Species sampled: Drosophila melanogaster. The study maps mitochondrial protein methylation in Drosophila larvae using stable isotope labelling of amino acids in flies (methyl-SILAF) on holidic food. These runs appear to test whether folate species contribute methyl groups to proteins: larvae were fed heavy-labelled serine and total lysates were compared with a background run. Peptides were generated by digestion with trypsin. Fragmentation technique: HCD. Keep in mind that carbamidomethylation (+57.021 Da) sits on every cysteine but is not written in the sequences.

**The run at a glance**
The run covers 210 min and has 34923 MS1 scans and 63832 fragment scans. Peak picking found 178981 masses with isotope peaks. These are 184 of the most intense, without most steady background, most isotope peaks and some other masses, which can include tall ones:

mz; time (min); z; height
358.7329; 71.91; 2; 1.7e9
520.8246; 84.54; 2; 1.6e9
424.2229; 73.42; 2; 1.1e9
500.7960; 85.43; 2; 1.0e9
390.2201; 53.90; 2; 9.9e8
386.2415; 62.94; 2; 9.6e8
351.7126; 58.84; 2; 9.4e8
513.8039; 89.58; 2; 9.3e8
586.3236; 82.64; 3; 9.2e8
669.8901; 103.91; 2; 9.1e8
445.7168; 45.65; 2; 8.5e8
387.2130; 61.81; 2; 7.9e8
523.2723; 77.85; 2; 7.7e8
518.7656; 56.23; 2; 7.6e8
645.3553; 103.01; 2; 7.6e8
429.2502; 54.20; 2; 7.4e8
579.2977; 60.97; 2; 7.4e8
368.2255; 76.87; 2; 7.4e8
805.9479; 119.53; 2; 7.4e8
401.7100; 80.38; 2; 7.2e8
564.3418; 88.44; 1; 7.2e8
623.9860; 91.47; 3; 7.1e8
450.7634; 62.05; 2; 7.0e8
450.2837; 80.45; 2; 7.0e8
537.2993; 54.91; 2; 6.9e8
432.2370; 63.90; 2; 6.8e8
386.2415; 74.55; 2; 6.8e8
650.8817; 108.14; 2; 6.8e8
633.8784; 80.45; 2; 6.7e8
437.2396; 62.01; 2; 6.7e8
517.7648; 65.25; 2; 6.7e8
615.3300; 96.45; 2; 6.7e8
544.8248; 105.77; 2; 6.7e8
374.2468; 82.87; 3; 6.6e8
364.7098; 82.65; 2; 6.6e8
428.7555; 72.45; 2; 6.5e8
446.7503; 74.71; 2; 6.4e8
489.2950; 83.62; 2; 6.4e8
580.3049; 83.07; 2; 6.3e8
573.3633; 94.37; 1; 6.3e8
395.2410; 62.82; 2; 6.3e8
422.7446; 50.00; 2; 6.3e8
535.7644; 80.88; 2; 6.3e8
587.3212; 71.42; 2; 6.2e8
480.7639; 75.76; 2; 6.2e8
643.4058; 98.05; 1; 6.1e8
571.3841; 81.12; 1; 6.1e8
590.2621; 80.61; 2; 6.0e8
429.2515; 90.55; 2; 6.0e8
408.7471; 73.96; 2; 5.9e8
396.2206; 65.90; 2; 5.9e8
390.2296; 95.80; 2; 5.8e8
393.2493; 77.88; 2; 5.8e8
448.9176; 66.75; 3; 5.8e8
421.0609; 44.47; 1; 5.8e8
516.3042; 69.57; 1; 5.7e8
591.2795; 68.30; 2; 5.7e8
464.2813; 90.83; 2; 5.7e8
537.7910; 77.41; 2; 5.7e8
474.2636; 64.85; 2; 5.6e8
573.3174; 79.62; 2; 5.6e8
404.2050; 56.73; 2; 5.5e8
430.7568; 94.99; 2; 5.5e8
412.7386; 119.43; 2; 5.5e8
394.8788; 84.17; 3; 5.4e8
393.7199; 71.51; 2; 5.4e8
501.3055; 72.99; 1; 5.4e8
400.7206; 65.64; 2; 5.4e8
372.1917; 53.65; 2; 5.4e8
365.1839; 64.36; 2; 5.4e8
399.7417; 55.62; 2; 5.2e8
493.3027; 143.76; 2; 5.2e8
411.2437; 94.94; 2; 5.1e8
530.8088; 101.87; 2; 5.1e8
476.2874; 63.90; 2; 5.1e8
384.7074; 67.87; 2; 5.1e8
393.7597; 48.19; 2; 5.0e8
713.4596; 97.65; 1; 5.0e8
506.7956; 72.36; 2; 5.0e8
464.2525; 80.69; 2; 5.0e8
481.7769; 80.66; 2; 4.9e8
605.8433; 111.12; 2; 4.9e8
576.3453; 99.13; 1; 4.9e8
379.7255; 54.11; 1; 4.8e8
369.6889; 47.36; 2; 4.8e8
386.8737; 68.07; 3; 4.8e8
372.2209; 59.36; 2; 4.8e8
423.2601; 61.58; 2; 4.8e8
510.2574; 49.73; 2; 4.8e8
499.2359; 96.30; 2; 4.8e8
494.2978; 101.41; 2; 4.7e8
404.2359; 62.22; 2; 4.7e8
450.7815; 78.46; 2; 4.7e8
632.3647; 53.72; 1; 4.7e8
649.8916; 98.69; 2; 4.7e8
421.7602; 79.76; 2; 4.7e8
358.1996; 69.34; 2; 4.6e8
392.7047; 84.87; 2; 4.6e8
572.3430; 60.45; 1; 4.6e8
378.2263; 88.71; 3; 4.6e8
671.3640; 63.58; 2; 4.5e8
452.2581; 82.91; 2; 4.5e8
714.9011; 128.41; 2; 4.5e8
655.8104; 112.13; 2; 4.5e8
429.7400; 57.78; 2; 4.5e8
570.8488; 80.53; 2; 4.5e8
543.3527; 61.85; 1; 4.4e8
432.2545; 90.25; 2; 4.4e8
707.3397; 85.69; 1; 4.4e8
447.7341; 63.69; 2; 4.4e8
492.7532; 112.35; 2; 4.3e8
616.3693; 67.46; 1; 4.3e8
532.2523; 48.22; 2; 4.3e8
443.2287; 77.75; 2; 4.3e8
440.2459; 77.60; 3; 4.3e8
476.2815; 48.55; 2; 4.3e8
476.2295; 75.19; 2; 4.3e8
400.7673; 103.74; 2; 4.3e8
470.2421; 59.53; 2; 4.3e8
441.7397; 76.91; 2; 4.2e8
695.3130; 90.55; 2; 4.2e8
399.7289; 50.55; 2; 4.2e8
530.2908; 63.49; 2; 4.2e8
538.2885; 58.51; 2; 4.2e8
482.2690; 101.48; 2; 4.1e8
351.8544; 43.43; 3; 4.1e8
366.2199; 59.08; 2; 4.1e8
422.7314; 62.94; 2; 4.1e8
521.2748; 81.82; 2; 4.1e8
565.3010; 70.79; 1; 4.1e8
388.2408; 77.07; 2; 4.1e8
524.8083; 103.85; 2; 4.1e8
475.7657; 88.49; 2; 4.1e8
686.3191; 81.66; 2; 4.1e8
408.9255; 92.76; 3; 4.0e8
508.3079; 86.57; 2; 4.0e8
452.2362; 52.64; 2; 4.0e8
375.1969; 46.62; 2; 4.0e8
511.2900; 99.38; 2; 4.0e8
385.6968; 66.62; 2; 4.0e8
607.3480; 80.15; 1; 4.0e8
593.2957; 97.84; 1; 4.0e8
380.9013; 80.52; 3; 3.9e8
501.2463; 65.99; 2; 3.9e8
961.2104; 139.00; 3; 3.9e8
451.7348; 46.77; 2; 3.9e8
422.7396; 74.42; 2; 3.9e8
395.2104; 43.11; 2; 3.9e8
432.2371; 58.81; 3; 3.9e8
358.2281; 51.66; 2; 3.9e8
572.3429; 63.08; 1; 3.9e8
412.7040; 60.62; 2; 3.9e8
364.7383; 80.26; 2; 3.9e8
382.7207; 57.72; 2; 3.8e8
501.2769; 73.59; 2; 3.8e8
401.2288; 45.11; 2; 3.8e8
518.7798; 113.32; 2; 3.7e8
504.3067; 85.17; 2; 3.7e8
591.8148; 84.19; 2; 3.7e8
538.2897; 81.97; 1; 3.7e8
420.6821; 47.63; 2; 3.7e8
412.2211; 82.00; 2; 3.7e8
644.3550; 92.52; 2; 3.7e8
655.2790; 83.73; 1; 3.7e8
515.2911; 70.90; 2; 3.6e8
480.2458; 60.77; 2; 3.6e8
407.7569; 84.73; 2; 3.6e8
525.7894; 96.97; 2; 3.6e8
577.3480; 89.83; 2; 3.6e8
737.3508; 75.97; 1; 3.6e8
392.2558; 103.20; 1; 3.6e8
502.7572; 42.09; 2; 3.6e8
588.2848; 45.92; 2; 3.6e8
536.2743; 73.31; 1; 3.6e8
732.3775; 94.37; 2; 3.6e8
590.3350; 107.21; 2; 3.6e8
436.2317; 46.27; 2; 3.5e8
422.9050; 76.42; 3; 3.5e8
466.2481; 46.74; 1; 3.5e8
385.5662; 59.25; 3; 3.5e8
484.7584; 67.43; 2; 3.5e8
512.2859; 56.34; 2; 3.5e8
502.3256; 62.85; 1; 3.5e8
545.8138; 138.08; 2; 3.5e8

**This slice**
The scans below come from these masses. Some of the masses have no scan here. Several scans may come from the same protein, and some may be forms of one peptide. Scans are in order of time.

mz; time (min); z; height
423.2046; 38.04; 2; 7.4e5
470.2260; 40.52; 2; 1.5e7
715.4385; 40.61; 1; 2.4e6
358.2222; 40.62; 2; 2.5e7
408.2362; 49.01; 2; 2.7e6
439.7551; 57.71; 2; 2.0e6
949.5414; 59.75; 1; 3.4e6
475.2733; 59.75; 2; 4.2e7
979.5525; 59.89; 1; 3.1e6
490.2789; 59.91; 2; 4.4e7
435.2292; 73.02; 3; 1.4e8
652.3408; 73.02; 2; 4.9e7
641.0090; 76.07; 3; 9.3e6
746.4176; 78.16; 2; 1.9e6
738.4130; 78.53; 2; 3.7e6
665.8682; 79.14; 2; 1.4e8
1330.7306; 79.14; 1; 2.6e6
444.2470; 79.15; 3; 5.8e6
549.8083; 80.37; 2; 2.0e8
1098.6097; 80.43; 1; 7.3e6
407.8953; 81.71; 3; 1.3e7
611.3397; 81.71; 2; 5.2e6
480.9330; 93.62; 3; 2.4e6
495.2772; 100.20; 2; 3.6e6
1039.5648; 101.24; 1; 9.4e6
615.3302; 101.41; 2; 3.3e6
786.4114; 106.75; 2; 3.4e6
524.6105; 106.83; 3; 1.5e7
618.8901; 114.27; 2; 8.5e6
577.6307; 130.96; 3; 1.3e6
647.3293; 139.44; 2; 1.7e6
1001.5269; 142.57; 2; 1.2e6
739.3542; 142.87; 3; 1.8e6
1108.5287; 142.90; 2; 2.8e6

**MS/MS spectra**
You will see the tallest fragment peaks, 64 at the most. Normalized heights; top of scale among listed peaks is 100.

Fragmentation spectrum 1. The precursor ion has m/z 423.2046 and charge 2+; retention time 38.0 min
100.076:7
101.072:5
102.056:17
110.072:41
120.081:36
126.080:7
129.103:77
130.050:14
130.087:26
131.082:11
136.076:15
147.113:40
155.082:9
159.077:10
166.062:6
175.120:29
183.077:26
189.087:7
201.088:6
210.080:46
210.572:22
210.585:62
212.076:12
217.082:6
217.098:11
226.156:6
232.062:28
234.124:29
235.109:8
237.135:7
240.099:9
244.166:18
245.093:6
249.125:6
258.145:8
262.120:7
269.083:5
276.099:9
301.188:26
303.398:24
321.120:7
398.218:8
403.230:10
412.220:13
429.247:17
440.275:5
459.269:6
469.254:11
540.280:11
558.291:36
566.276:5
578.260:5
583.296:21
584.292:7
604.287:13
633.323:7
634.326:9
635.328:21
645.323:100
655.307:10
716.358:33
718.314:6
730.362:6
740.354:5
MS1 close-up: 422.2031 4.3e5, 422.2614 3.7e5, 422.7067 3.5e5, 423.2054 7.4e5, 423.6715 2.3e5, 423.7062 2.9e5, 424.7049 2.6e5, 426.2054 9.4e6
Leading candidate: [Acetyl]-SASEQGPK, very strong, 99%
From: Cytochrome c oxidase assembly factor 3, mitochondrial (Ccdc56, P0DKM0)
Identified fragments: 645.323 [y6+], 129.103 [y1-H2O+], 147.113 [y1+], 558.291 [y5+], 716.358 [y7+], 130.087 [y1-NH3+], 183.077 [b2-H2O+], 301.188 [y3+], 244.166 [y2+], 102.056 [a1+], 429.247 [y4+], 130.050 [b1+], 412.220 [y4-NH3+], 540.280 [y5-H2O+], 201.088 [b2+], 226.156 [y2-H2O+], 101.072 [Imm-Q]

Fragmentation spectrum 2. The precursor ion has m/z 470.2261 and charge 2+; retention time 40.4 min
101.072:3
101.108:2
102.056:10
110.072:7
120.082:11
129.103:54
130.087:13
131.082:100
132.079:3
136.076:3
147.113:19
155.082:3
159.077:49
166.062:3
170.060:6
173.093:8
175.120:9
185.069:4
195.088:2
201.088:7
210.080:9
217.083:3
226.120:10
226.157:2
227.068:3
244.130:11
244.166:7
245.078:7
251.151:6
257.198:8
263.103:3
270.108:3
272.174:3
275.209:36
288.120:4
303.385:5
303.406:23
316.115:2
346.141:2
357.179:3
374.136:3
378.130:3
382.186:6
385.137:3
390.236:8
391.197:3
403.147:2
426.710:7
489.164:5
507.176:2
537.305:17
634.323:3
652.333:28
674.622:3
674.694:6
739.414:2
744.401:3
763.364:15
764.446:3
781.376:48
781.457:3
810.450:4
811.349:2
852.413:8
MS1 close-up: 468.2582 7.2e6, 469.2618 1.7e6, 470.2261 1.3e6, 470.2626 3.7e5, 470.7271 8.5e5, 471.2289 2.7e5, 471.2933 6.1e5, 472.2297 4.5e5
Leading candidate: SAEDFDKK, very strong, 99%
From: GEO01508p1 (Dmel\CG8993, Q9W022)
Identified fragments: 131.082 [a2+], 129.103 [y1-H2O+], 159.077 [b2+], 781.376 [y6+], 275.209 [y2+], 652.333 [y5+], 147.113 [y1+], 537.305 [y4+], 763.364 [y6-H2O+], 130.087 [y1-NH3+], 244.130 [DK internal], 120.082 [Imm-F], 102.056 [Imm-E], 257.198 [y2-H2O+], 173.093 [AE-CO internal], 852.413 [y7+], 390.236 [y3+], 245.078 [ED internal], 426.710 [y7++], 201.088 [AE internal], 382.186 [y6-H2O++], 288.120 [b3+], 263.103 [DF internal], 378.130 [DFD internal], 634.323 [y5-H2O+], 391.197 [FDK internal], 270.108 [b3-H2O+], 385.137 [b4-H2O+], 227.068 [ED-H2O internal], 217.083 [ED-CO internal], 101.108 [Imm-K], 403.147 [b4+], 507.176 [EDFD internal], 316.115 [AED internal]

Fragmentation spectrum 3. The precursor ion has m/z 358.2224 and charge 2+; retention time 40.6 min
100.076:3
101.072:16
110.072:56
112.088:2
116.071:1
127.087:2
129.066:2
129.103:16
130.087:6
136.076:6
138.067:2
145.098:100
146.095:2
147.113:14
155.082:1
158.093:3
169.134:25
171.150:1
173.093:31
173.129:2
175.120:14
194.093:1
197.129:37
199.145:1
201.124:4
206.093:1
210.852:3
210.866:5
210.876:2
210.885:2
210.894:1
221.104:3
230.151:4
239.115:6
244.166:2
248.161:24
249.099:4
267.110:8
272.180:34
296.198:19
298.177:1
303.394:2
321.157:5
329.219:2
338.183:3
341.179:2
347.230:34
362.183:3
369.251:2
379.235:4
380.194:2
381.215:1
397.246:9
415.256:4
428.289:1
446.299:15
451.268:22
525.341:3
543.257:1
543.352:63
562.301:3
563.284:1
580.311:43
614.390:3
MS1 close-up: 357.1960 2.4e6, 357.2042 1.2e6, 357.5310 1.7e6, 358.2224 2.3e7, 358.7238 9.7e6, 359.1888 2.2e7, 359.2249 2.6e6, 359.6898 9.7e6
Leading candidate: TAPVVTK, very strong, 99%
From: RE22786p (Dmel\CG32603, Q8IR57)
Identified fragments: 145.098 [a2+], 543.352 [y5+], 197.129 [PV internal], 272.180 [y5++], 347.230 [y3+], 173.093 [b2+], 169.134 [PV-CO internal], 248.161 [y2+], 296.198 [PVV internal], 129.103 [y1-H2O+], 446.299 [y4+], 147.113 [y1+], 397.246 [PVVT internal], 130.087 [y1-NH3+], 230.151 [y2-H2O+], 201.124 [VT internal], 525.341 [y5-H2O+], 614.390 [y6+], 329.219 [y3-H2O+], 173.129 [VT-CO internal], 428.289 [y4-H2O+], 155.082 [b2-H2O+], 199.145 [VV internal], 171.150 [VV-CO internal]

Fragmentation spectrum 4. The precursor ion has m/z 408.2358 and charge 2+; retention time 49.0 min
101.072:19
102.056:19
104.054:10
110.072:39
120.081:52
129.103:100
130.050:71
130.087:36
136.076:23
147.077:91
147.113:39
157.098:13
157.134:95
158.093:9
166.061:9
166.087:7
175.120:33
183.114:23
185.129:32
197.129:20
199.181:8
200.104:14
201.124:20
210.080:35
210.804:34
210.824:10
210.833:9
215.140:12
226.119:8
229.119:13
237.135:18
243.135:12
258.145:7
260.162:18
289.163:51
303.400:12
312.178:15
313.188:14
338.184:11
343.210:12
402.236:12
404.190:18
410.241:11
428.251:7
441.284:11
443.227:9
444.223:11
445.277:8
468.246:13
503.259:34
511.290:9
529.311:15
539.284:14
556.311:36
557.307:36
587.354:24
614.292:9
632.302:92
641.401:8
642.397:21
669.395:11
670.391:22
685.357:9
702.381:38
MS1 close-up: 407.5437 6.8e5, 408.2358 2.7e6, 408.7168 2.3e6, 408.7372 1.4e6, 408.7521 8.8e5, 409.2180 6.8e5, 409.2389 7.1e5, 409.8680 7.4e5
Leading candidate: LDKAQLQ, very strong, 98%
From: Cytochrome c oxidase assembly factor 3, mitochondrial (Ccdc56, P0DKM0)
Identified fragments: 147.077 [y1+], 130.050 [y1-NH3+], 702.381 [y6+], 556.311 [b5+], 587.354 [y5+], 201.124 [a2+], 101.072 [Imm-Q], 260.162 [y2+], 539.284 [b5-NH3+], 313.188 [AQL internal], 229.119 [b2+], 243.135 [y2-NH3+], 410.241 [b4-H2O+], 669.395 [b6+], 441.284 [KAQL internal], 685.357 [y6-NH3+], 443.227 [DKAQ internal], 641.401 [a6+], 428.251 [b4+]

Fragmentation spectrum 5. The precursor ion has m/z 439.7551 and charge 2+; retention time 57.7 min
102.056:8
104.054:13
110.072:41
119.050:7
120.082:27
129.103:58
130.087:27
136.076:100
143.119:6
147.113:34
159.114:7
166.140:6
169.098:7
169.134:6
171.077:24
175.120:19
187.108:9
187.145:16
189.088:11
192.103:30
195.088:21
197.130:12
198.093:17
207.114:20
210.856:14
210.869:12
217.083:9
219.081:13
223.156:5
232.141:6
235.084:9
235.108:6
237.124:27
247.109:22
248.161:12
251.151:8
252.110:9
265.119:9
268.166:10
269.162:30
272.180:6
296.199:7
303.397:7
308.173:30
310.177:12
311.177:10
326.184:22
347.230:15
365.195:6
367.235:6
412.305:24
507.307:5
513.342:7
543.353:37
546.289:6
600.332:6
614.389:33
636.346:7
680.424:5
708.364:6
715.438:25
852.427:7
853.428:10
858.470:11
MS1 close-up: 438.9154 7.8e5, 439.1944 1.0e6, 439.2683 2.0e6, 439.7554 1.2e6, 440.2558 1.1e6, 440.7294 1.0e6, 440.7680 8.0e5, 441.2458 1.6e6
Against scan 3, this peptide measures about 163.07 Da heavier. Recurring here: that scan's y1+, y2+, y3+, y5+, y5++ and y6+.
Leading candidate: YTAPVVTK, very strong, 99%
From: RE22786p (Dmel\CG32603, Q8IR57)
Identified fragments: 136.076 [Imm-Y], 129.103 [y1-H2O+], 543.353 [y5+], 147.113 [y1+], 614.389 [y6+], 237.124 [a2+], 130.087 [y1-NH3+], 715.438 [y7+], 247.109 [b2-H2O+], 347.230 [y3+], 248.161 [y2+], 268.166 [APV internal], 265.119 [b2+], 296.199 [PVV internal], 367.235 [APVV internal], 272.180 [y5++]

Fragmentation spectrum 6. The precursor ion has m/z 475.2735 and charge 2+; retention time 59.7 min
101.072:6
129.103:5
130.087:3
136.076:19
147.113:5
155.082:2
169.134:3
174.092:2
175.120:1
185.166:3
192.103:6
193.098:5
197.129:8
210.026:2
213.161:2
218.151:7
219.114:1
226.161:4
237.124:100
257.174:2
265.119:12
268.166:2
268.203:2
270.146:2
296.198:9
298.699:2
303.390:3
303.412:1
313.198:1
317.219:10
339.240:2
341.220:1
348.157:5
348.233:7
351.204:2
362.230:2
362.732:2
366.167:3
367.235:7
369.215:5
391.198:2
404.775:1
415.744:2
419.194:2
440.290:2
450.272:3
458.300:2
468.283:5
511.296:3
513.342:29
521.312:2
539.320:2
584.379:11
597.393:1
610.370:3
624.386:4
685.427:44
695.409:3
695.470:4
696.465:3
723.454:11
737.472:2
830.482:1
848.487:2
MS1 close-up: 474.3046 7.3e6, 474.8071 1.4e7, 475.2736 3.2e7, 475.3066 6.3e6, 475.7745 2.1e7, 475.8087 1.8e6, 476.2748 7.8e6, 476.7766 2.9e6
Leading candidate: TYTAPVVAK, very strong, 99%
From: RE22786p (Dmel\CG32603, Q8IR57)
Identified fragments: 237.124 [a2+], 685.427 [y7+], 513.342 [y5+], 136.076 [Imm-Y], 265.119 [b2+], 584.379 [y6+], 317.219 [y3+], 296.198 [PVV internal], 197.129 [PV internal], 218.151 [y2+], 367.235 [APVV internal], 147.113 [y1+], 369.215 [TAPV internal], 129.103 [y1-H2O+], 348.157 [b3-H2O+], 169.134 [PV-CO internal], 130.087 [y1-NH3+], 366.167 [b3+], 270.146 [TAP internal], 257.174 [y5++], 848.487 [y8+], 419.194 [b4-H2O+], 268.166 [APV internal], 415.744 [y8-H2O++], 830.482 [y8-H2O+]

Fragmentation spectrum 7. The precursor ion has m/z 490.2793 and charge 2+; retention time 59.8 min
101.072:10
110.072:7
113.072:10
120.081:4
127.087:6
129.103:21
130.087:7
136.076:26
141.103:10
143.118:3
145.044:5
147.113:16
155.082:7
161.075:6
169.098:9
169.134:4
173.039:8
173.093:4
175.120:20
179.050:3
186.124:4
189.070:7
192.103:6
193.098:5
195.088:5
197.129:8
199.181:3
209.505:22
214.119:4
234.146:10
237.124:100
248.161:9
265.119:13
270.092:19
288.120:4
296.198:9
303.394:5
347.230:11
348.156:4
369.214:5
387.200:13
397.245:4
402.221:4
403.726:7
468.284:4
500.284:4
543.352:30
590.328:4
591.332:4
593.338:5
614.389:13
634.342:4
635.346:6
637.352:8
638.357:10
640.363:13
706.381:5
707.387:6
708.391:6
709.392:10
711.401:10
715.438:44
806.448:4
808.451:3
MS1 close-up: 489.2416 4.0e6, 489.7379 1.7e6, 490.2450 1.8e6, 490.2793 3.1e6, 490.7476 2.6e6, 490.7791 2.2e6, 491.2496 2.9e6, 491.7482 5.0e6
Relative to scan 5, this peptide measures about 101.05 Da heavier. Recurring here: that scan's y1+, y2+, y3+, y5+, y6+ and y7+.
Leading candidate: TYTAPVVTK, very strong, 99%
From: RE22786p (Dmel\CG32603, Q8IR57)
Identified fragments: 237.124 [a2+], 715.438 [y7+], 543.352 [y5+], 136.076 [Imm-Y], 129.103 [y1-H2O+], 147.113 [y1+], 265.119 [b2+], 614.389 [y6+], 347.230 [y3+], 141.103 [AP-CO internal], 248.161 [y2+], 169.098 [AP internal], 296.198 [PVV internal], 197.129 [PV internal], 130.087 [y1-NH3+], 155.082 [TA-H2O internal], 369.214 [TAPV internal], 348.156 [b3-H2O+], 173.093 [TA internal], 169.134 [PV-CO internal], 397.245 [PVVT internal]

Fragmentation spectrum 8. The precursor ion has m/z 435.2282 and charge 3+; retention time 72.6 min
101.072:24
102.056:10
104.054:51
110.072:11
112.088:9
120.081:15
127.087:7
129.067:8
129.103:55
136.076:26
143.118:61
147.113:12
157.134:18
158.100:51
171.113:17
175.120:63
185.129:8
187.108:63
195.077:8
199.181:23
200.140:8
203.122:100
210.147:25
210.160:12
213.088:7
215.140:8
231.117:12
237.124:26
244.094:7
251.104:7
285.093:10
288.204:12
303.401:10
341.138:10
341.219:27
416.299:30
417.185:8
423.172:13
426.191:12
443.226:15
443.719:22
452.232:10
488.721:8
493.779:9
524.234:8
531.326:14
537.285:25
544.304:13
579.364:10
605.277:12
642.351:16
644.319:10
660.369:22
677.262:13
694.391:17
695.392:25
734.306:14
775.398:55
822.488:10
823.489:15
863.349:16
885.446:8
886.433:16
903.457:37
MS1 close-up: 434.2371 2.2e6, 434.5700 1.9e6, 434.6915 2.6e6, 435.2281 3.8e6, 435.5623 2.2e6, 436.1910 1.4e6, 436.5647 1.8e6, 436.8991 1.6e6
Leading candidate: MVGLQDEDKIR, very strong, 99%
From: GEO01508p1 (Dmel\CG8993, Q9W022)
Identified fragments: 203.122 [a2+], 175.120 [y1+], 143.118 [GL-CO internal], 775.398 [y6+], 104.054 [Imm-M], 903.457 [y7+], 416.299 [y3+], 537.285 [y9++], 101.072 [Imm-Q], 443.719 [y7-NH3++], 660.369 [y5+], 171.113 [GL internal], 886.433 [y7-NH3+], 443.226 [y7-H2O++], 531.326 [y4+], 288.204 [y2+], 231.117 [b2+], 102.056 [Imm-E], 452.232 [y7++], 112.088 [Imm-R-NH3], 200.140 [y3-NH3++], 885.446 [y7-H2O+], 244.094 [QD internal]

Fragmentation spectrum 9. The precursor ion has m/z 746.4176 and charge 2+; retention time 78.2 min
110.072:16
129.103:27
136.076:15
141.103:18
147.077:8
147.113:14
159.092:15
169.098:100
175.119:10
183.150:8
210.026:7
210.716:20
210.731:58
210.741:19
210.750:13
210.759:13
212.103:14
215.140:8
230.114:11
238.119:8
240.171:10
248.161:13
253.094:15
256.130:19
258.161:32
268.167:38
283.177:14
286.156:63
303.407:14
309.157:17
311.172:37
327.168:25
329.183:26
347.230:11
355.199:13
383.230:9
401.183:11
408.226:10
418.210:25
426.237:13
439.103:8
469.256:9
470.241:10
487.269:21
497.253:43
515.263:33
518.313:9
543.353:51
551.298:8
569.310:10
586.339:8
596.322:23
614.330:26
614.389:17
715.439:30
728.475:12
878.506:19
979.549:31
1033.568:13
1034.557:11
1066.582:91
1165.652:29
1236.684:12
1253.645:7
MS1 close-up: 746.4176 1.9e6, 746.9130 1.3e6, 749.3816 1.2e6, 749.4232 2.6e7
Against scan 7, the neutral mass is about 512.28 Da heavier. Recurring here: scan 7's y1+, y2+, y3+, y5+, y6+ and y7+.
Leading candidate: SAPAVSTYTAPVVTK, strong, 90%
From: RE22786p (Dmel\CG32603, Q8IR57)
Identified fragments: 1066.582 [y10+], 543.353 [y5+], 268.167 [PAV internal], 979.549 [y9+], 715.439 [y7+], 1165.652 [y11+], 129.103 [y1-H2O+], 327.168 [b4+], 878.506 [y8+], 256.130 [b3+], 614.389 [y6+], 309.157 [b4-H2O+], 136.076 [Imm-Y], 147.113 [y1+], 426.237 [b5+], 248.161 [y2+], 355.199 [PAVS internal], 1236.684 [y12+], 347.230 [y3+], 408.226 [b5-H2O+], 238.119 [b3-H2O+]

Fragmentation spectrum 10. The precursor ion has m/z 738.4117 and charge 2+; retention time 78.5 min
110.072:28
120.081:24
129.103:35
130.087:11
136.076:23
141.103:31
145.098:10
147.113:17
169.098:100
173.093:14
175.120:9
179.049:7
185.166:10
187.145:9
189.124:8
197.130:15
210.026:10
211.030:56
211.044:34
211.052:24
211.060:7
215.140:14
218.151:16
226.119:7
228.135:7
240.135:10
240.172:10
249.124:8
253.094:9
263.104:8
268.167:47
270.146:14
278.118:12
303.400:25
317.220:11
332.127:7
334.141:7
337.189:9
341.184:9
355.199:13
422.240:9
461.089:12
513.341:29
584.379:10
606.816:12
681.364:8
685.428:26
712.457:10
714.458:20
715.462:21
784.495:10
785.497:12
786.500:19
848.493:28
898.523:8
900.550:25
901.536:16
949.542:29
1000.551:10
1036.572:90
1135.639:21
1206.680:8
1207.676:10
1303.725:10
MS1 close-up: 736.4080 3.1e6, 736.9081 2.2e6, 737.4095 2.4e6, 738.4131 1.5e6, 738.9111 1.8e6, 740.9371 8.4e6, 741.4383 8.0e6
Against scan 6, this peptide measures about 526.28 Da heavier. The peaks in common include that scan's y1+, y2+, y3+, y5+, y6+, y7+ and y8+.
Leading candidate: TAPAVSTYTAPVVAK, very strong, 99%
From: RE22786p (Dmel\CG32603, Q8IR57)
Identified fragments: 1036.572 [y10+], 268.167 [PAV internal], 129.103 [y1-H2O+], 949.542 [y9+], 513.341 [y5+], 848.493 [y8+], 685.428 [y7+], 136.076 [Imm-Y], 1135.639 [y11+], 147.113 [y1+], 218.151 [y2+], 270.146 [b3+], 173.093 [b2+], 355.199 [PAVS internal], 317.220 [y3+], 130.087 [y1-NH3+], 145.098 [a2+], 1207.676 [y12+ iso1], 584.379 [y6+], 1303.725 [y13+], 240.135 [APA internal], 341.184 [b4+], 422.240 [b5-H2O+], 1206.680 [y12+]

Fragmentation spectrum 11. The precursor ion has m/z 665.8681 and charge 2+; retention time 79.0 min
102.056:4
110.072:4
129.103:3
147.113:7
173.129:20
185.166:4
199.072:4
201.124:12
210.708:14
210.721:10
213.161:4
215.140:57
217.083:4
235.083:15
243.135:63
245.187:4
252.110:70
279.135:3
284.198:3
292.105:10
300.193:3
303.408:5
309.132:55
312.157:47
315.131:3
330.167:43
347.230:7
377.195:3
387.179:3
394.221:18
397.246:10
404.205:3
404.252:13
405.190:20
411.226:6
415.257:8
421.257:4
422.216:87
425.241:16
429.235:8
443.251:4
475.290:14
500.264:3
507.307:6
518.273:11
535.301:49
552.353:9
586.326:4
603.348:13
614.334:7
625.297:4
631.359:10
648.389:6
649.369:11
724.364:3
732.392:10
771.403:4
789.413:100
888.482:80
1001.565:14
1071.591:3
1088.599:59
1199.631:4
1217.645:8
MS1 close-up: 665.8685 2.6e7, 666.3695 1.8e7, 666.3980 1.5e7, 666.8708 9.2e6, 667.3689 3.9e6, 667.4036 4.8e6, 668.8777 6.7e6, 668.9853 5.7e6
Leading candidate: IESIVGEQAGSIK, very strong, 99%
From: GEO01508p1 (Dmel\CG8993, Q9W022)
Identified fragments: 789.413 [y8+], 888.482 [y9+], 243.135 [b2+], 1088.599 [y11+], 215.140 [a2+], 312.157 [b3-H2O+], 330.167 [b3+], 173.129 [SI-CO internal], 425.241 [b4-H2O+], 1001.565 [y10+], 475.290 [y5+], 603.348 [y6+], 404.252 [y4+], 201.124 [SI internal], 732.392 [y7+], 1217.645 [y12+], 429.235 [ESIV internal], 415.257 [a4+], 347.230 [y3+], 147.113 [y1+], 771.403 [y8-H2O+], 185.166 [IV-CO internal], 586.326 [y6-NH3+], 443.251 [b4+], 1199.631 [y12-H2O+], 102.056 [Imm-E], 217.083 [ES internal], 199.072 [ES-H2O internal], 213.161 [IV internal], 300.193 [SIV internal], 129.103 [y1-H2O+], 315.131 [GEQ internal]

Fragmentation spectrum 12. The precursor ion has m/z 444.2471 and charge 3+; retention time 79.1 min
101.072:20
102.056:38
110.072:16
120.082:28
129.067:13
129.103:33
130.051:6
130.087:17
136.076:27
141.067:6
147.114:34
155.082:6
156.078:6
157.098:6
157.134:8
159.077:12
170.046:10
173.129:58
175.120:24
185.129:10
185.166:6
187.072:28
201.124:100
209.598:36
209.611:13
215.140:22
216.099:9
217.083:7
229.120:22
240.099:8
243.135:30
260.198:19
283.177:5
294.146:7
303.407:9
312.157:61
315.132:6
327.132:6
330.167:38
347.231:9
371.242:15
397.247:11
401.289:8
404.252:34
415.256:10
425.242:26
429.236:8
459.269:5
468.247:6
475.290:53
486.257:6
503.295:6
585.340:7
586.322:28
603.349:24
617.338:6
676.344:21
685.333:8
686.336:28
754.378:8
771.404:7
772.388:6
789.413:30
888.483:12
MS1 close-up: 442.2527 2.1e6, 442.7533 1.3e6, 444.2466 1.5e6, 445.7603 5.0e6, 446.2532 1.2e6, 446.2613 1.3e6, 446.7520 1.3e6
Same neutral mass as scan 11, at another charge and at about the same time. Recurring here: scan 11's b3+, y1+, y3+, y4+, y5+, y6+, y8+ and y9+.
Leading candidate: IESIVGEQAGSIK, very strong, 99%
From: GEO01508p1 (Dmel\CG8993, Q9W022)
Identified fragments: 312.157 [b3-H2O+], 475.290 [y5+], 102.056 [Imm-E], 330.167 [b3+], 147.114 [y1+], 404.252 [y4+], 129.103 [y1-H2O+], 243.135 [b2+], 789.413 [y8+], 586.322 [y6-NH3+], 425.242 [b4-H2O+], 603.349 [y6+], 215.140 [a2+], 101.072 [Imm-Q], 260.198 [y2+], 130.087 [y1-NH3+], 888.483 [y9+], 347.231 [y3+], 216.099 [AGS internal], 429.236 [ESIV internal], 771.404 [y8-H2O+], 585.340 [y6-H2O+], 772.388 [y8-NH3+], 315.132 [GEQ internal]

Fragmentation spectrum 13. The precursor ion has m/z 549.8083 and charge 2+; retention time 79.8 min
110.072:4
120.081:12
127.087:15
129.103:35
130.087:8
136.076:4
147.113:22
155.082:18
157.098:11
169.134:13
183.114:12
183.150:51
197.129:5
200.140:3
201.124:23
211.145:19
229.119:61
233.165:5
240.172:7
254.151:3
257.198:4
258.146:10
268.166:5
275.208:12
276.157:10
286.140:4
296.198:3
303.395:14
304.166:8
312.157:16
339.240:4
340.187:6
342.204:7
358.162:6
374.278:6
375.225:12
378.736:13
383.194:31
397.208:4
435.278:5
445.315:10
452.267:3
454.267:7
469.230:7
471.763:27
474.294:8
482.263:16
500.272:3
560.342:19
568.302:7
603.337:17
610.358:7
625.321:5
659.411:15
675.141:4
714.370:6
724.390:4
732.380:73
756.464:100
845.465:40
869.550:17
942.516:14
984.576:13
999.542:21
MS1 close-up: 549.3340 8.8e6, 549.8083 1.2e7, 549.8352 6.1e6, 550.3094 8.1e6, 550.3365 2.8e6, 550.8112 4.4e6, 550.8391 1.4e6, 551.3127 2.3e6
Leading candidate: VGPIEEVVEK, very strong, 99%
From: ATP synthase subunit beta, mitochondrial (ATPsynbeta, Q05825)
Identified fragments: 732.380 [y6+], 845.465 [y7+], 129.103 [a2+], 471.763 [y8++], 147.113 [y1+], 999.542 [y9+], 603.337 [y5+], 942.516 [y8+], 375.225 [y3+], 157.098 [b2+], 276.157 [y2+], 258.146 [y2-H2O+], 130.087 [y1-NH3+], 474.294 [y4+], 469.230 [PIEE internal], 568.302 [PIEEV internal], 714.370 [y6-H2O+], 340.187 [PIE internal], 358.162 [EEV internal], 268.166 [GPI internal], 625.321 [b6+], 397.208 [GPIE internal], 724.390 [b7+], 254.151 [b3+], 500.272 [y9++]

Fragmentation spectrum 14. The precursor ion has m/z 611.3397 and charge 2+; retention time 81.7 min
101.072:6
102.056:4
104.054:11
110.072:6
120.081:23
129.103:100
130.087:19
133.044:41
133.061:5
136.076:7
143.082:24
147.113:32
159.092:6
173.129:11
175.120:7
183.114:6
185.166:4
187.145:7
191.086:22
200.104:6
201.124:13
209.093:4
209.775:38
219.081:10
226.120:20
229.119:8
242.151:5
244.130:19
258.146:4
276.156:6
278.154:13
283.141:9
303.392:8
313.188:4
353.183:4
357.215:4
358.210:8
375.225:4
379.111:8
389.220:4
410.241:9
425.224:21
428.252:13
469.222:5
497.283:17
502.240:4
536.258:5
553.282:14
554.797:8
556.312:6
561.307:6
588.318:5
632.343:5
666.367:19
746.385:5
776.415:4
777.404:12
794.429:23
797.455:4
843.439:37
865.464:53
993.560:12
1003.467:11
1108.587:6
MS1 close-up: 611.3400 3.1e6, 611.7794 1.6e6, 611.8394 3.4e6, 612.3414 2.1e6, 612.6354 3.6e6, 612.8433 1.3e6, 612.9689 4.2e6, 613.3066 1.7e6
Compared with scan 4, this peptide measures about 406.21 Da heavier. Shared peaks include that scan's b2+, b4+ and b5+. Shifted by that mass: scan 4's y1+ to 553.282 (y4+ here), y2+ to 666.367 (y5+ here), y5+ to 993.560 (y8+ here), y6+ to 1108.587 (y9+ here).
Leading candidate: LDKAQLQFMK, very strong, 99%
From: Cytochrome c oxidase assembly factor 3, mitochondrial (Ccdc56, P0DKM0)
Identified fragments: 129.103 [y1-H2O+], 865.464 [y7+], 147.113 [y1+], 120.081 [Imm-F], 794.429 [y6+], 425.224 [y3+], 666.367 [y5+], 130.087 [y1-NH3+], 244.130 [DK internal], 497.283 [y8++], 553.282 [y4+], 278.154 [y2+], 428.252 [b4+], 201.124 [a2+], 993.560 [y8+], 777.404 [y6-NH3+], 104.054 [Imm-M], 410.241 [b4-H2O+], 554.797 [y9++], 229.119 [b2+], 556.312 [b5+], 1108.587 [y9+], 200.104 [AQ internal], 101.072 [Imm-Q], 536.258 [y4-NH3+], 242.151 [QL internal], 357.215 [b3+], 389.220 [LQF internal], 313.188 [AQL internal], 797.455 [b7+]

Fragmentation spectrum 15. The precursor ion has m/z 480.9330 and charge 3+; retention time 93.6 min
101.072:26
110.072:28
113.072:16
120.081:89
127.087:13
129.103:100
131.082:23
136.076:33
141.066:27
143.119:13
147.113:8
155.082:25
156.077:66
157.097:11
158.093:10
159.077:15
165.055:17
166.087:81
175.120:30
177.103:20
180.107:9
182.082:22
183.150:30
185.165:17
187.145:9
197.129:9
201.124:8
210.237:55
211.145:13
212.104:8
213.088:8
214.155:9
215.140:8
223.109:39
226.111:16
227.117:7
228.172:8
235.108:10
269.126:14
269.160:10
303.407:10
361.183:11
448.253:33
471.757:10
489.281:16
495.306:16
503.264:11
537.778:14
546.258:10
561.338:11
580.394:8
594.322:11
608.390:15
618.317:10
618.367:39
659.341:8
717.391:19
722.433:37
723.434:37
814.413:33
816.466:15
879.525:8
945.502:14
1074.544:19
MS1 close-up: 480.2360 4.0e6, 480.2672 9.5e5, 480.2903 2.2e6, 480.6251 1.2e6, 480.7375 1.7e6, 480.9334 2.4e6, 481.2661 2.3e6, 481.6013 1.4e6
Relative to scan 13, this peptide measures about 342.18 Da heavier. Shared peaks include that scan's b2+. Shifted by that mass: scan 13's y1+ to 489.281 (y4+ here), y2+ to 618.317 (y5+ here), y3+ to 717.391 (y6+ here), y4+ to 816.466 (y7+ here), y5+ to 945.502 (y8+ here).
Leading candidate: VGPIEEVVEKADR, strong, 90%
From: ATP synthase subunit beta, mitochondrial (ATPsynbeta, Q05825)
Identified fragments: 129.103 [a2+], 175.120 [y1+], 717.391 [y6+], 1074.544 [y9+], 489.281 [y4+], 816.466 [y7+], 945.502 [y8+], 537.778 [y9++], 157.097 [b2+], 361.183 [y3+], 594.322 [y10++], 618.317 [y5+], 158.093 [y1-NH3+]

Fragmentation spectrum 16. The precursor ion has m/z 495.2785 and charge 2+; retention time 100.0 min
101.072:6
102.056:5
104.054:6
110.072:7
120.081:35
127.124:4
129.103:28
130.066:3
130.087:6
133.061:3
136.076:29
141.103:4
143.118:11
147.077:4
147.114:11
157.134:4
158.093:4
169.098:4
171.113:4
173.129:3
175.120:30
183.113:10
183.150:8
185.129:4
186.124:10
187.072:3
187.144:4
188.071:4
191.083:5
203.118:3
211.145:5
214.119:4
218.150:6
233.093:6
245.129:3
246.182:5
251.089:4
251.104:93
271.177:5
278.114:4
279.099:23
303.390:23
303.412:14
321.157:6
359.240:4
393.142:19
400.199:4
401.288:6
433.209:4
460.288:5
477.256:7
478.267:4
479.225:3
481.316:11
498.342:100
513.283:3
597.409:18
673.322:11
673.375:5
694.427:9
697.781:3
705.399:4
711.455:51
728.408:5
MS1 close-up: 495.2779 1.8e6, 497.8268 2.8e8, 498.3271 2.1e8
Leading candidate: DYNVPLLR, very strong, 99%
From: Cuticular protein 67B (Cpr67B, Q9VSY0)
Identified fragments: 498.342 [y4+], 251.104 [a2+], 711.455 [y6+], 175.120 [y1+], 136.076 [Imm-Y], 279.099 [b2+], 393.142 [b3+], 597.409 [y5+], 481.316 [y4-NH3+], 186.124 [NV-CO internal], 694.427 [y6-NH3+], 183.150 [PL-CO internal], 401.288 [y3+], 271.177 [y2-NH3+], 211.145 [PL internal], 214.119 [NV internal], 278.114 [YN internal], 158.093 [y1-NH3+]

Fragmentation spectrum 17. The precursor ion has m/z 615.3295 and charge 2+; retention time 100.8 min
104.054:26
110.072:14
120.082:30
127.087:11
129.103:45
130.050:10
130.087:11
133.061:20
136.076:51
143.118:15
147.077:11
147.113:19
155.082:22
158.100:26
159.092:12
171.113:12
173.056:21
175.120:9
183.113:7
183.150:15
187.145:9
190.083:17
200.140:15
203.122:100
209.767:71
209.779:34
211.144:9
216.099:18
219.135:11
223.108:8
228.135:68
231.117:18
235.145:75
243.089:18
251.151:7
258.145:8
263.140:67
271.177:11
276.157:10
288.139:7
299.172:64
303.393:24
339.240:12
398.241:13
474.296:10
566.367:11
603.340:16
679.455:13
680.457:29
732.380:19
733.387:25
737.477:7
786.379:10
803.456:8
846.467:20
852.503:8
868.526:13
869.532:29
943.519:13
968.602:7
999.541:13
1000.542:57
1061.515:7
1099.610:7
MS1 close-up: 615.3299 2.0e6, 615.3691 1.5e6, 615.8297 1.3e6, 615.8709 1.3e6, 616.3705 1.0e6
Relative to scan 13, the neutral mass is about 131.04 Da heavier. Recurring here: that scan's y1+, y2+, y4+, y5+, y6+ and y9+. Shifted by that mass: that scan's b2+ to 288.139 (b3+ here).
Leading candidate: MVGPIEEVVEK, strong, 95%
From: ATP synthase subunit beta, mitochondrial (ATPsynbeta, Q05825)
Identified fragments: 203.122 [a2+], 129.103 [y1-H2O+], 104.054 [Imm-M], 732.380 [y6+], 147.113 [y1+], 231.117 [b2+], 603.340 [y5+], 999.541 [y9+], 130.087 [y1-NH3+], 276.157 [y2+], 474.296 [y4+], 258.145 [y2-H2O+], 288.139 [b3+]

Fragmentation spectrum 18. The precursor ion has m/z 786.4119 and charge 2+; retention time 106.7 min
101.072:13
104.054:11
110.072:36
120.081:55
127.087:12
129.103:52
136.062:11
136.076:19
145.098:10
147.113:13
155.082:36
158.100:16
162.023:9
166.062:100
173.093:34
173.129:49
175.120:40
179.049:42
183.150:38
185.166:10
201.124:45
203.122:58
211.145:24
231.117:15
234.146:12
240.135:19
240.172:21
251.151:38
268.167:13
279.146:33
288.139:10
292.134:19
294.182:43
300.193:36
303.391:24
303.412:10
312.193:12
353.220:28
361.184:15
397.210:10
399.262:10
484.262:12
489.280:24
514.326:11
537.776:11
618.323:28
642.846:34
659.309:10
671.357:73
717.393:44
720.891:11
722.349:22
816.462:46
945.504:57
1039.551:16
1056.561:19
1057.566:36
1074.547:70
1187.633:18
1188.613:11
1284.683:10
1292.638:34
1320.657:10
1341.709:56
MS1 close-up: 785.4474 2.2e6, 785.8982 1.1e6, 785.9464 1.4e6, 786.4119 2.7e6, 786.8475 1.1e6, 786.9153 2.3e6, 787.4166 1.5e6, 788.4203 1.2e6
Compared with scan 15, the neutral mass is about 131.03 Da heavier. The peaks in common include that scan's y3+, y4+, y5+, y6+, y7+, y8+, y9+ and y9++.
Leading candidate: MVGPIEEVVEKADR, very strong, 99%
From: ATP synthase subunit beta, mitochondrial (ATPsynbeta, Q05825)
Identified fragments: 671.357 [y12++], 1074.547 [y9+], 203.122 [a2+], 945.504 [y8+], 1341.709 [y12+], 816.462 [y7+], 717.393 [y6+], 175.120 [y1+], 642.846 [y11++], 618.323 [y5+], 489.280 [y4+], 1187.633 [y10+], 231.117 [b2+], 361.184 [y3+], 268.167 [GPI internal], 104.054 [Imm-M], 537.776 [y9++], 720.891 [y13++], 397.210 [GPIE internal], 1284.683 [y11+], 288.139 [b3+]

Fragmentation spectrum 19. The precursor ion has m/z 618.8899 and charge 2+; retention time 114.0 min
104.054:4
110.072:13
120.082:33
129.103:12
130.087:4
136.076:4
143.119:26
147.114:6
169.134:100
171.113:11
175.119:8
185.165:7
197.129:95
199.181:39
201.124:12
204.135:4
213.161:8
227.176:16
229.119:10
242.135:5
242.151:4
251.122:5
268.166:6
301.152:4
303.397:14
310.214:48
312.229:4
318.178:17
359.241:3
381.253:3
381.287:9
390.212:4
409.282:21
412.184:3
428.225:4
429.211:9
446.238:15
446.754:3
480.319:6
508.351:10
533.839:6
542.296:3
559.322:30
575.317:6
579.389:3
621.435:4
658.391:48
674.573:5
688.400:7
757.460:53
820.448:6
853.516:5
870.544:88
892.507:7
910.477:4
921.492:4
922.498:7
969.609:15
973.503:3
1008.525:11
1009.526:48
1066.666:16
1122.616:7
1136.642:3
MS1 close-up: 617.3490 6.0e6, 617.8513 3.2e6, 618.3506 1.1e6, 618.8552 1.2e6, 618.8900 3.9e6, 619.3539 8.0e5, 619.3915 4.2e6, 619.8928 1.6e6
Leading candidate: AVPVLVVLQNGK, very strong, 99%
From: GEO01508p1 (Dmel\CG8993, Q9W022)
Identified fragments: 870.544 [y8+], 757.460 [y7+], 658.391 [y6+], 310.214 [PVL internal], 559.322 [y5+], 143.119 [a2+], 409.282 [VPVL internal], 318.178 [y3+], 1066.666 [y10+], 446.238 [y4+], 969.609 [y9+], 129.103 [y1-H2O+], 171.113 [b2+], 508.351 [PVLVV internal], 429.211 [y4-NH3+], 533.839 [y10++], 147.114 [y1+], 480.319 [b5+], 268.166 [b3+], 853.516 [y8-NH3+], 312.229 [VLV internal], 301.152 [y3-NH3+], 621.435 [PVLVVL internal], 204.135 [y2+], 130.087 [y1-NH3+], 428.225 [y4-H2O+], 542.296 [y5-NH3+], 579.389 [b6+]

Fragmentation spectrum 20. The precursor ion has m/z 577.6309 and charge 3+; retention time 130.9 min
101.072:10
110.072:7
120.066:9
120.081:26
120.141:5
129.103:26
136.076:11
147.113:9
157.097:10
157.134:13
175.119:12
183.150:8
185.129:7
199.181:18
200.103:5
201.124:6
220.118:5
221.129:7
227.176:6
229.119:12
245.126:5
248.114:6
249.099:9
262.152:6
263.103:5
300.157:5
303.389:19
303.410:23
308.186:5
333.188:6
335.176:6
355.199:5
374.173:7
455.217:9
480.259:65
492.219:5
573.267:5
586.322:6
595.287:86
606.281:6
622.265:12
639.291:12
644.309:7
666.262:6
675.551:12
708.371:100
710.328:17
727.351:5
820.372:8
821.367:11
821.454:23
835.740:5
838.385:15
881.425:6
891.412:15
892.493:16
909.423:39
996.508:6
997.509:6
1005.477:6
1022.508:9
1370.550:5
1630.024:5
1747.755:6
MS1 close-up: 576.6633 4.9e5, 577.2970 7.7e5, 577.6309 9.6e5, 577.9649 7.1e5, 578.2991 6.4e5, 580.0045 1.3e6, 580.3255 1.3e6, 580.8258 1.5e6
Leading candidate: TVDDITVHAALDFWK, strong, 90%
From: Uncharacterized protein (Dmel\CG33645, Q4ABF6)
Identified fragments: 708.371 [y5+], 595.287 [y4+], 480.259 [y3+], 120.081 [Imm-F], 129.103 [y1-H2O+], 147.113 [y1+], 110.072 [Imm-H], 333.188 [y2+], 881.425 [b8+], 201.124 [b2+], 300.157 [ALD internal]

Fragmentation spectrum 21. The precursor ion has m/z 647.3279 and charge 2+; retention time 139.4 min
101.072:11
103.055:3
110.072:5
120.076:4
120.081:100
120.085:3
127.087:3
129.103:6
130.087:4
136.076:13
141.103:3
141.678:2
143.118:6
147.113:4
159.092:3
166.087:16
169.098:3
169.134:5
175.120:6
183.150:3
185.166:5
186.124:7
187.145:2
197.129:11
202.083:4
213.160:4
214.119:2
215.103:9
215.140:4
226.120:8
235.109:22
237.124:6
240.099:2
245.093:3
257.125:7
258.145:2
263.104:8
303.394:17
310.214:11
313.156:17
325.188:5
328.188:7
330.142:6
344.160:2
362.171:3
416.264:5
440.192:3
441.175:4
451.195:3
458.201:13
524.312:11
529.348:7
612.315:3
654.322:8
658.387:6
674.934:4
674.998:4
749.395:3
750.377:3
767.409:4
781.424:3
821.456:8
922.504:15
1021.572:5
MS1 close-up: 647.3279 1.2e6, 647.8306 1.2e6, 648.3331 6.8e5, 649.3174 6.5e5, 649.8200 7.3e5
Leading candidate: NSQQPVIVDFF, very strong, 99%
From: GEO01508p1 (Dmel\CG8993, Q9W022)
Identified fragments: 120.081 [Imm-F], 313.156 [y2+], 166.087 [y1+], 458.201 [b4+], 524.312 [PVIVD internal], 101.072 [Imm-Q], 310.214 [PVI internal], 654.322 [b6+], 328.188 [IVD internal], 330.142 [b3+], 325.188 [QPV internal], 767.409 [b7+], 441.175 [b4-NH3+], 202.083 [b2+], 750.377 [b7-NH3+], 362.171 [VDF internal], 440.192 [b4-H2O+], 749.395 [b7-H2O+], 344.160 [SQQ internal]

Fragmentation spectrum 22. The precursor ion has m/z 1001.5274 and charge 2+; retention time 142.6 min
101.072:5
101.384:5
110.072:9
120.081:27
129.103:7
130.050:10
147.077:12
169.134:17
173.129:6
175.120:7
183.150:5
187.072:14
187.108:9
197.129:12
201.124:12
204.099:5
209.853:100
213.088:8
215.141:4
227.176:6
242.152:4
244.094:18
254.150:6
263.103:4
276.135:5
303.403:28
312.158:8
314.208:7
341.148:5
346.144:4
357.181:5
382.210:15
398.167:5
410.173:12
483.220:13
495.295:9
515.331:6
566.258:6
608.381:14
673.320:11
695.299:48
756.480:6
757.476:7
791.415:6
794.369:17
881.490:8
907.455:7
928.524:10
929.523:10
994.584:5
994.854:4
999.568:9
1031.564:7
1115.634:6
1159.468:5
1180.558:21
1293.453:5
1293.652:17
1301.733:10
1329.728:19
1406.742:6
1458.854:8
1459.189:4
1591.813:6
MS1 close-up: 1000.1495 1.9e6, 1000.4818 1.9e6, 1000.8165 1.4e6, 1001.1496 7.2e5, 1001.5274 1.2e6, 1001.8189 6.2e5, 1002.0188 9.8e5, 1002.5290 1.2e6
Leading candidate: no peptide assigned

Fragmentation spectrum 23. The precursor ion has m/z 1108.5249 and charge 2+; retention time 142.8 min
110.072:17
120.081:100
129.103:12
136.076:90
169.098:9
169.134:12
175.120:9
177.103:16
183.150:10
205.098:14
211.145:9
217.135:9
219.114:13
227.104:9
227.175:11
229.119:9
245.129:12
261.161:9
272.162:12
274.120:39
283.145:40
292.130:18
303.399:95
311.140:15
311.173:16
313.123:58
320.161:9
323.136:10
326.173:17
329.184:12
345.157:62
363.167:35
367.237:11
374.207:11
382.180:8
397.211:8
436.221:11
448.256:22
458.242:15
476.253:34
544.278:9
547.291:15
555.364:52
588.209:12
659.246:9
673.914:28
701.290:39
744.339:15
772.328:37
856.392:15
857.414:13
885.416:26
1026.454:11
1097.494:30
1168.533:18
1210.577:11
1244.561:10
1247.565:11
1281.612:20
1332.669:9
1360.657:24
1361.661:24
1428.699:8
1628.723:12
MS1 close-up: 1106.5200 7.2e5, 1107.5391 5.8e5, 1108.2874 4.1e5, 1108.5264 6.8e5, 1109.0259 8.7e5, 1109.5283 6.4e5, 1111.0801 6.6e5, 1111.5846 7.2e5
Leading candidate: GFSAILAGDYDHLPEVAFYM, strong, 90%
From: ATP synthase subunit beta, mitochondrial (ATPsynbeta, Q05825)
Identified fragments: 120.081 [Imm-F], 136.076 [Imm-Y], 345.157 [b4-H2O+], 313.123 [y2+], 274.120 [b3-H2O+], 363.167 [b4+], 476.253 [b5+], 1361.661 [b13+ iso1], 1360.657 [b13+], 448.256 [a5+], 292.130 [b3+], 110.072 [Imm-H], 326.173 [PEV internal], 177.103 [a2+], 458.242 [b5-H2O+], 856.392 [y7+], 205.098 [b2+], 272.162 [SAI internal], 1247.565 [b12+], 1332.669 [a13+], 544.278 [PEVAF internal], 382.180 [AFY internal], 397.211 [PEVA internal]

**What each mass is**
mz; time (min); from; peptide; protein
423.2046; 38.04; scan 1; [Acetyl]-SASEQGPK; Ccdc56
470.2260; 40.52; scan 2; SAEDFDKK; GEO01508p1 (Q9W022)
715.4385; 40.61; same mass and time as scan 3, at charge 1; TAPVVTK; RE22786p (Q8IR57)
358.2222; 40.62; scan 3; TAPVVTK; RE22786p (Q8IR57)
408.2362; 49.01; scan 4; LDKAQLQ; Ccdc56
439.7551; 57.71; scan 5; YTAPVVTK; RE22786p (Q8IR57)
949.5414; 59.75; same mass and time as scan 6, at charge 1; TYTAPVVAK; RE22786p (Q8IR57)
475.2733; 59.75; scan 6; TYTAPVVAK; RE22786p (Q8IR57)
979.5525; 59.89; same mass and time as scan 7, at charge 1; TYTAPVVTK; RE22786p (Q8IR57)
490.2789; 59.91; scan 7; TYTAPVVTK; RE22786p (Q8IR57)
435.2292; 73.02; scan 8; MVGLQDEDKIR; GEO01508p1 (Q9W022)
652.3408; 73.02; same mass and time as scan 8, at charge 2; MVGLQDEDKIR; GEO01508p1 (Q9W022)
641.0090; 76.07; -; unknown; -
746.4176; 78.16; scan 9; SAPAVSTYTAPVVTK; RE22786p (Q8IR57)
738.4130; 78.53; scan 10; TAPAVSTYTAPVVAK; RE22786p (Q8IR57)
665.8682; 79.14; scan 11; IESIVGEQAGSIK; GEO01508p1 (Q9W022)
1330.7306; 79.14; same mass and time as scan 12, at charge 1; IESIVGEQAGSIK; GEO01508p1 (Q9W022)
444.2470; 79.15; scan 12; IESIVGEQAGSIK; GEO01508p1 (Q9W022)
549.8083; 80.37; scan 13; VGPIEEVVEK; ATPsynbeta
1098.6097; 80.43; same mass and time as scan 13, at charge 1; VGPIEEVVEK; ATPsynbeta
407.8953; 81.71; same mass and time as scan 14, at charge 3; LDKAQLQFMK; Ccdc56
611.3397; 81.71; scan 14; LDKAQLQFMK; Ccdc56
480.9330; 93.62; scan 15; VGPIEEVVEKADR; ATPsynbeta
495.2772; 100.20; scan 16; DYNVPLLR; Cpr67B
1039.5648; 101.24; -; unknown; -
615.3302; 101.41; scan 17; MVGPIEEVVEK; ATPsynbeta
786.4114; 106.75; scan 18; MVGPIEEVVEKADR; ATPsynbeta
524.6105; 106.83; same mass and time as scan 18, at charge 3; MVGPIEEVVEKADR; ATPsynbeta
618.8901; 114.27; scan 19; AVPVLVVLQNGK; GEO01508p1 (Q9W022)
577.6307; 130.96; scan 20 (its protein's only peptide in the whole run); TVDDITVHAALDFWK; Uncharacterized protein (Q4ABF6) (rests on one peptide)
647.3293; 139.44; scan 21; NSQQPVIVDFF; GEO01508p1 (Q9W022)
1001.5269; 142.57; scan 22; unknown; -
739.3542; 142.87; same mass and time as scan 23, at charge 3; GFSAILAGDYDHLPEVAFYM; ATPsynbeta
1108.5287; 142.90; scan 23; GFSAILAGDYDHLPEVAFYM; ATPsynbeta

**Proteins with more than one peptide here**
- Scans 1, 4 and 14: 3 peptides of Cytochrome c oxidase assembly factor 3, mitochondrial (Ccdc56, P0DKM0). These scans cover residues 2-9 and 19-28 of its 87 residues.
- Scans 2, 8, 11, 12, 19 and 21: 5 peptides of GEO01508p1 (Dmel\CG8993, Q9W022). These scans cover residues 39-46, 49-59, 73-85, 105-116 and 121-131 of its 142 residues.
- Scans 3, 5, 6, 7, 9 and 10: 6 peptides of RE22786p (Dmel\CG32603, Q8IR57). These scans cover residues 176-199 and 202-216 of its 345 residues.
- Scans 13, 15, 17, 18 and 23: 5 peptides of ATP synthase subunit beta, mitochondrial (ATPsynbeta, Q05825). These scans cover residues 467-499 of its 505 residues.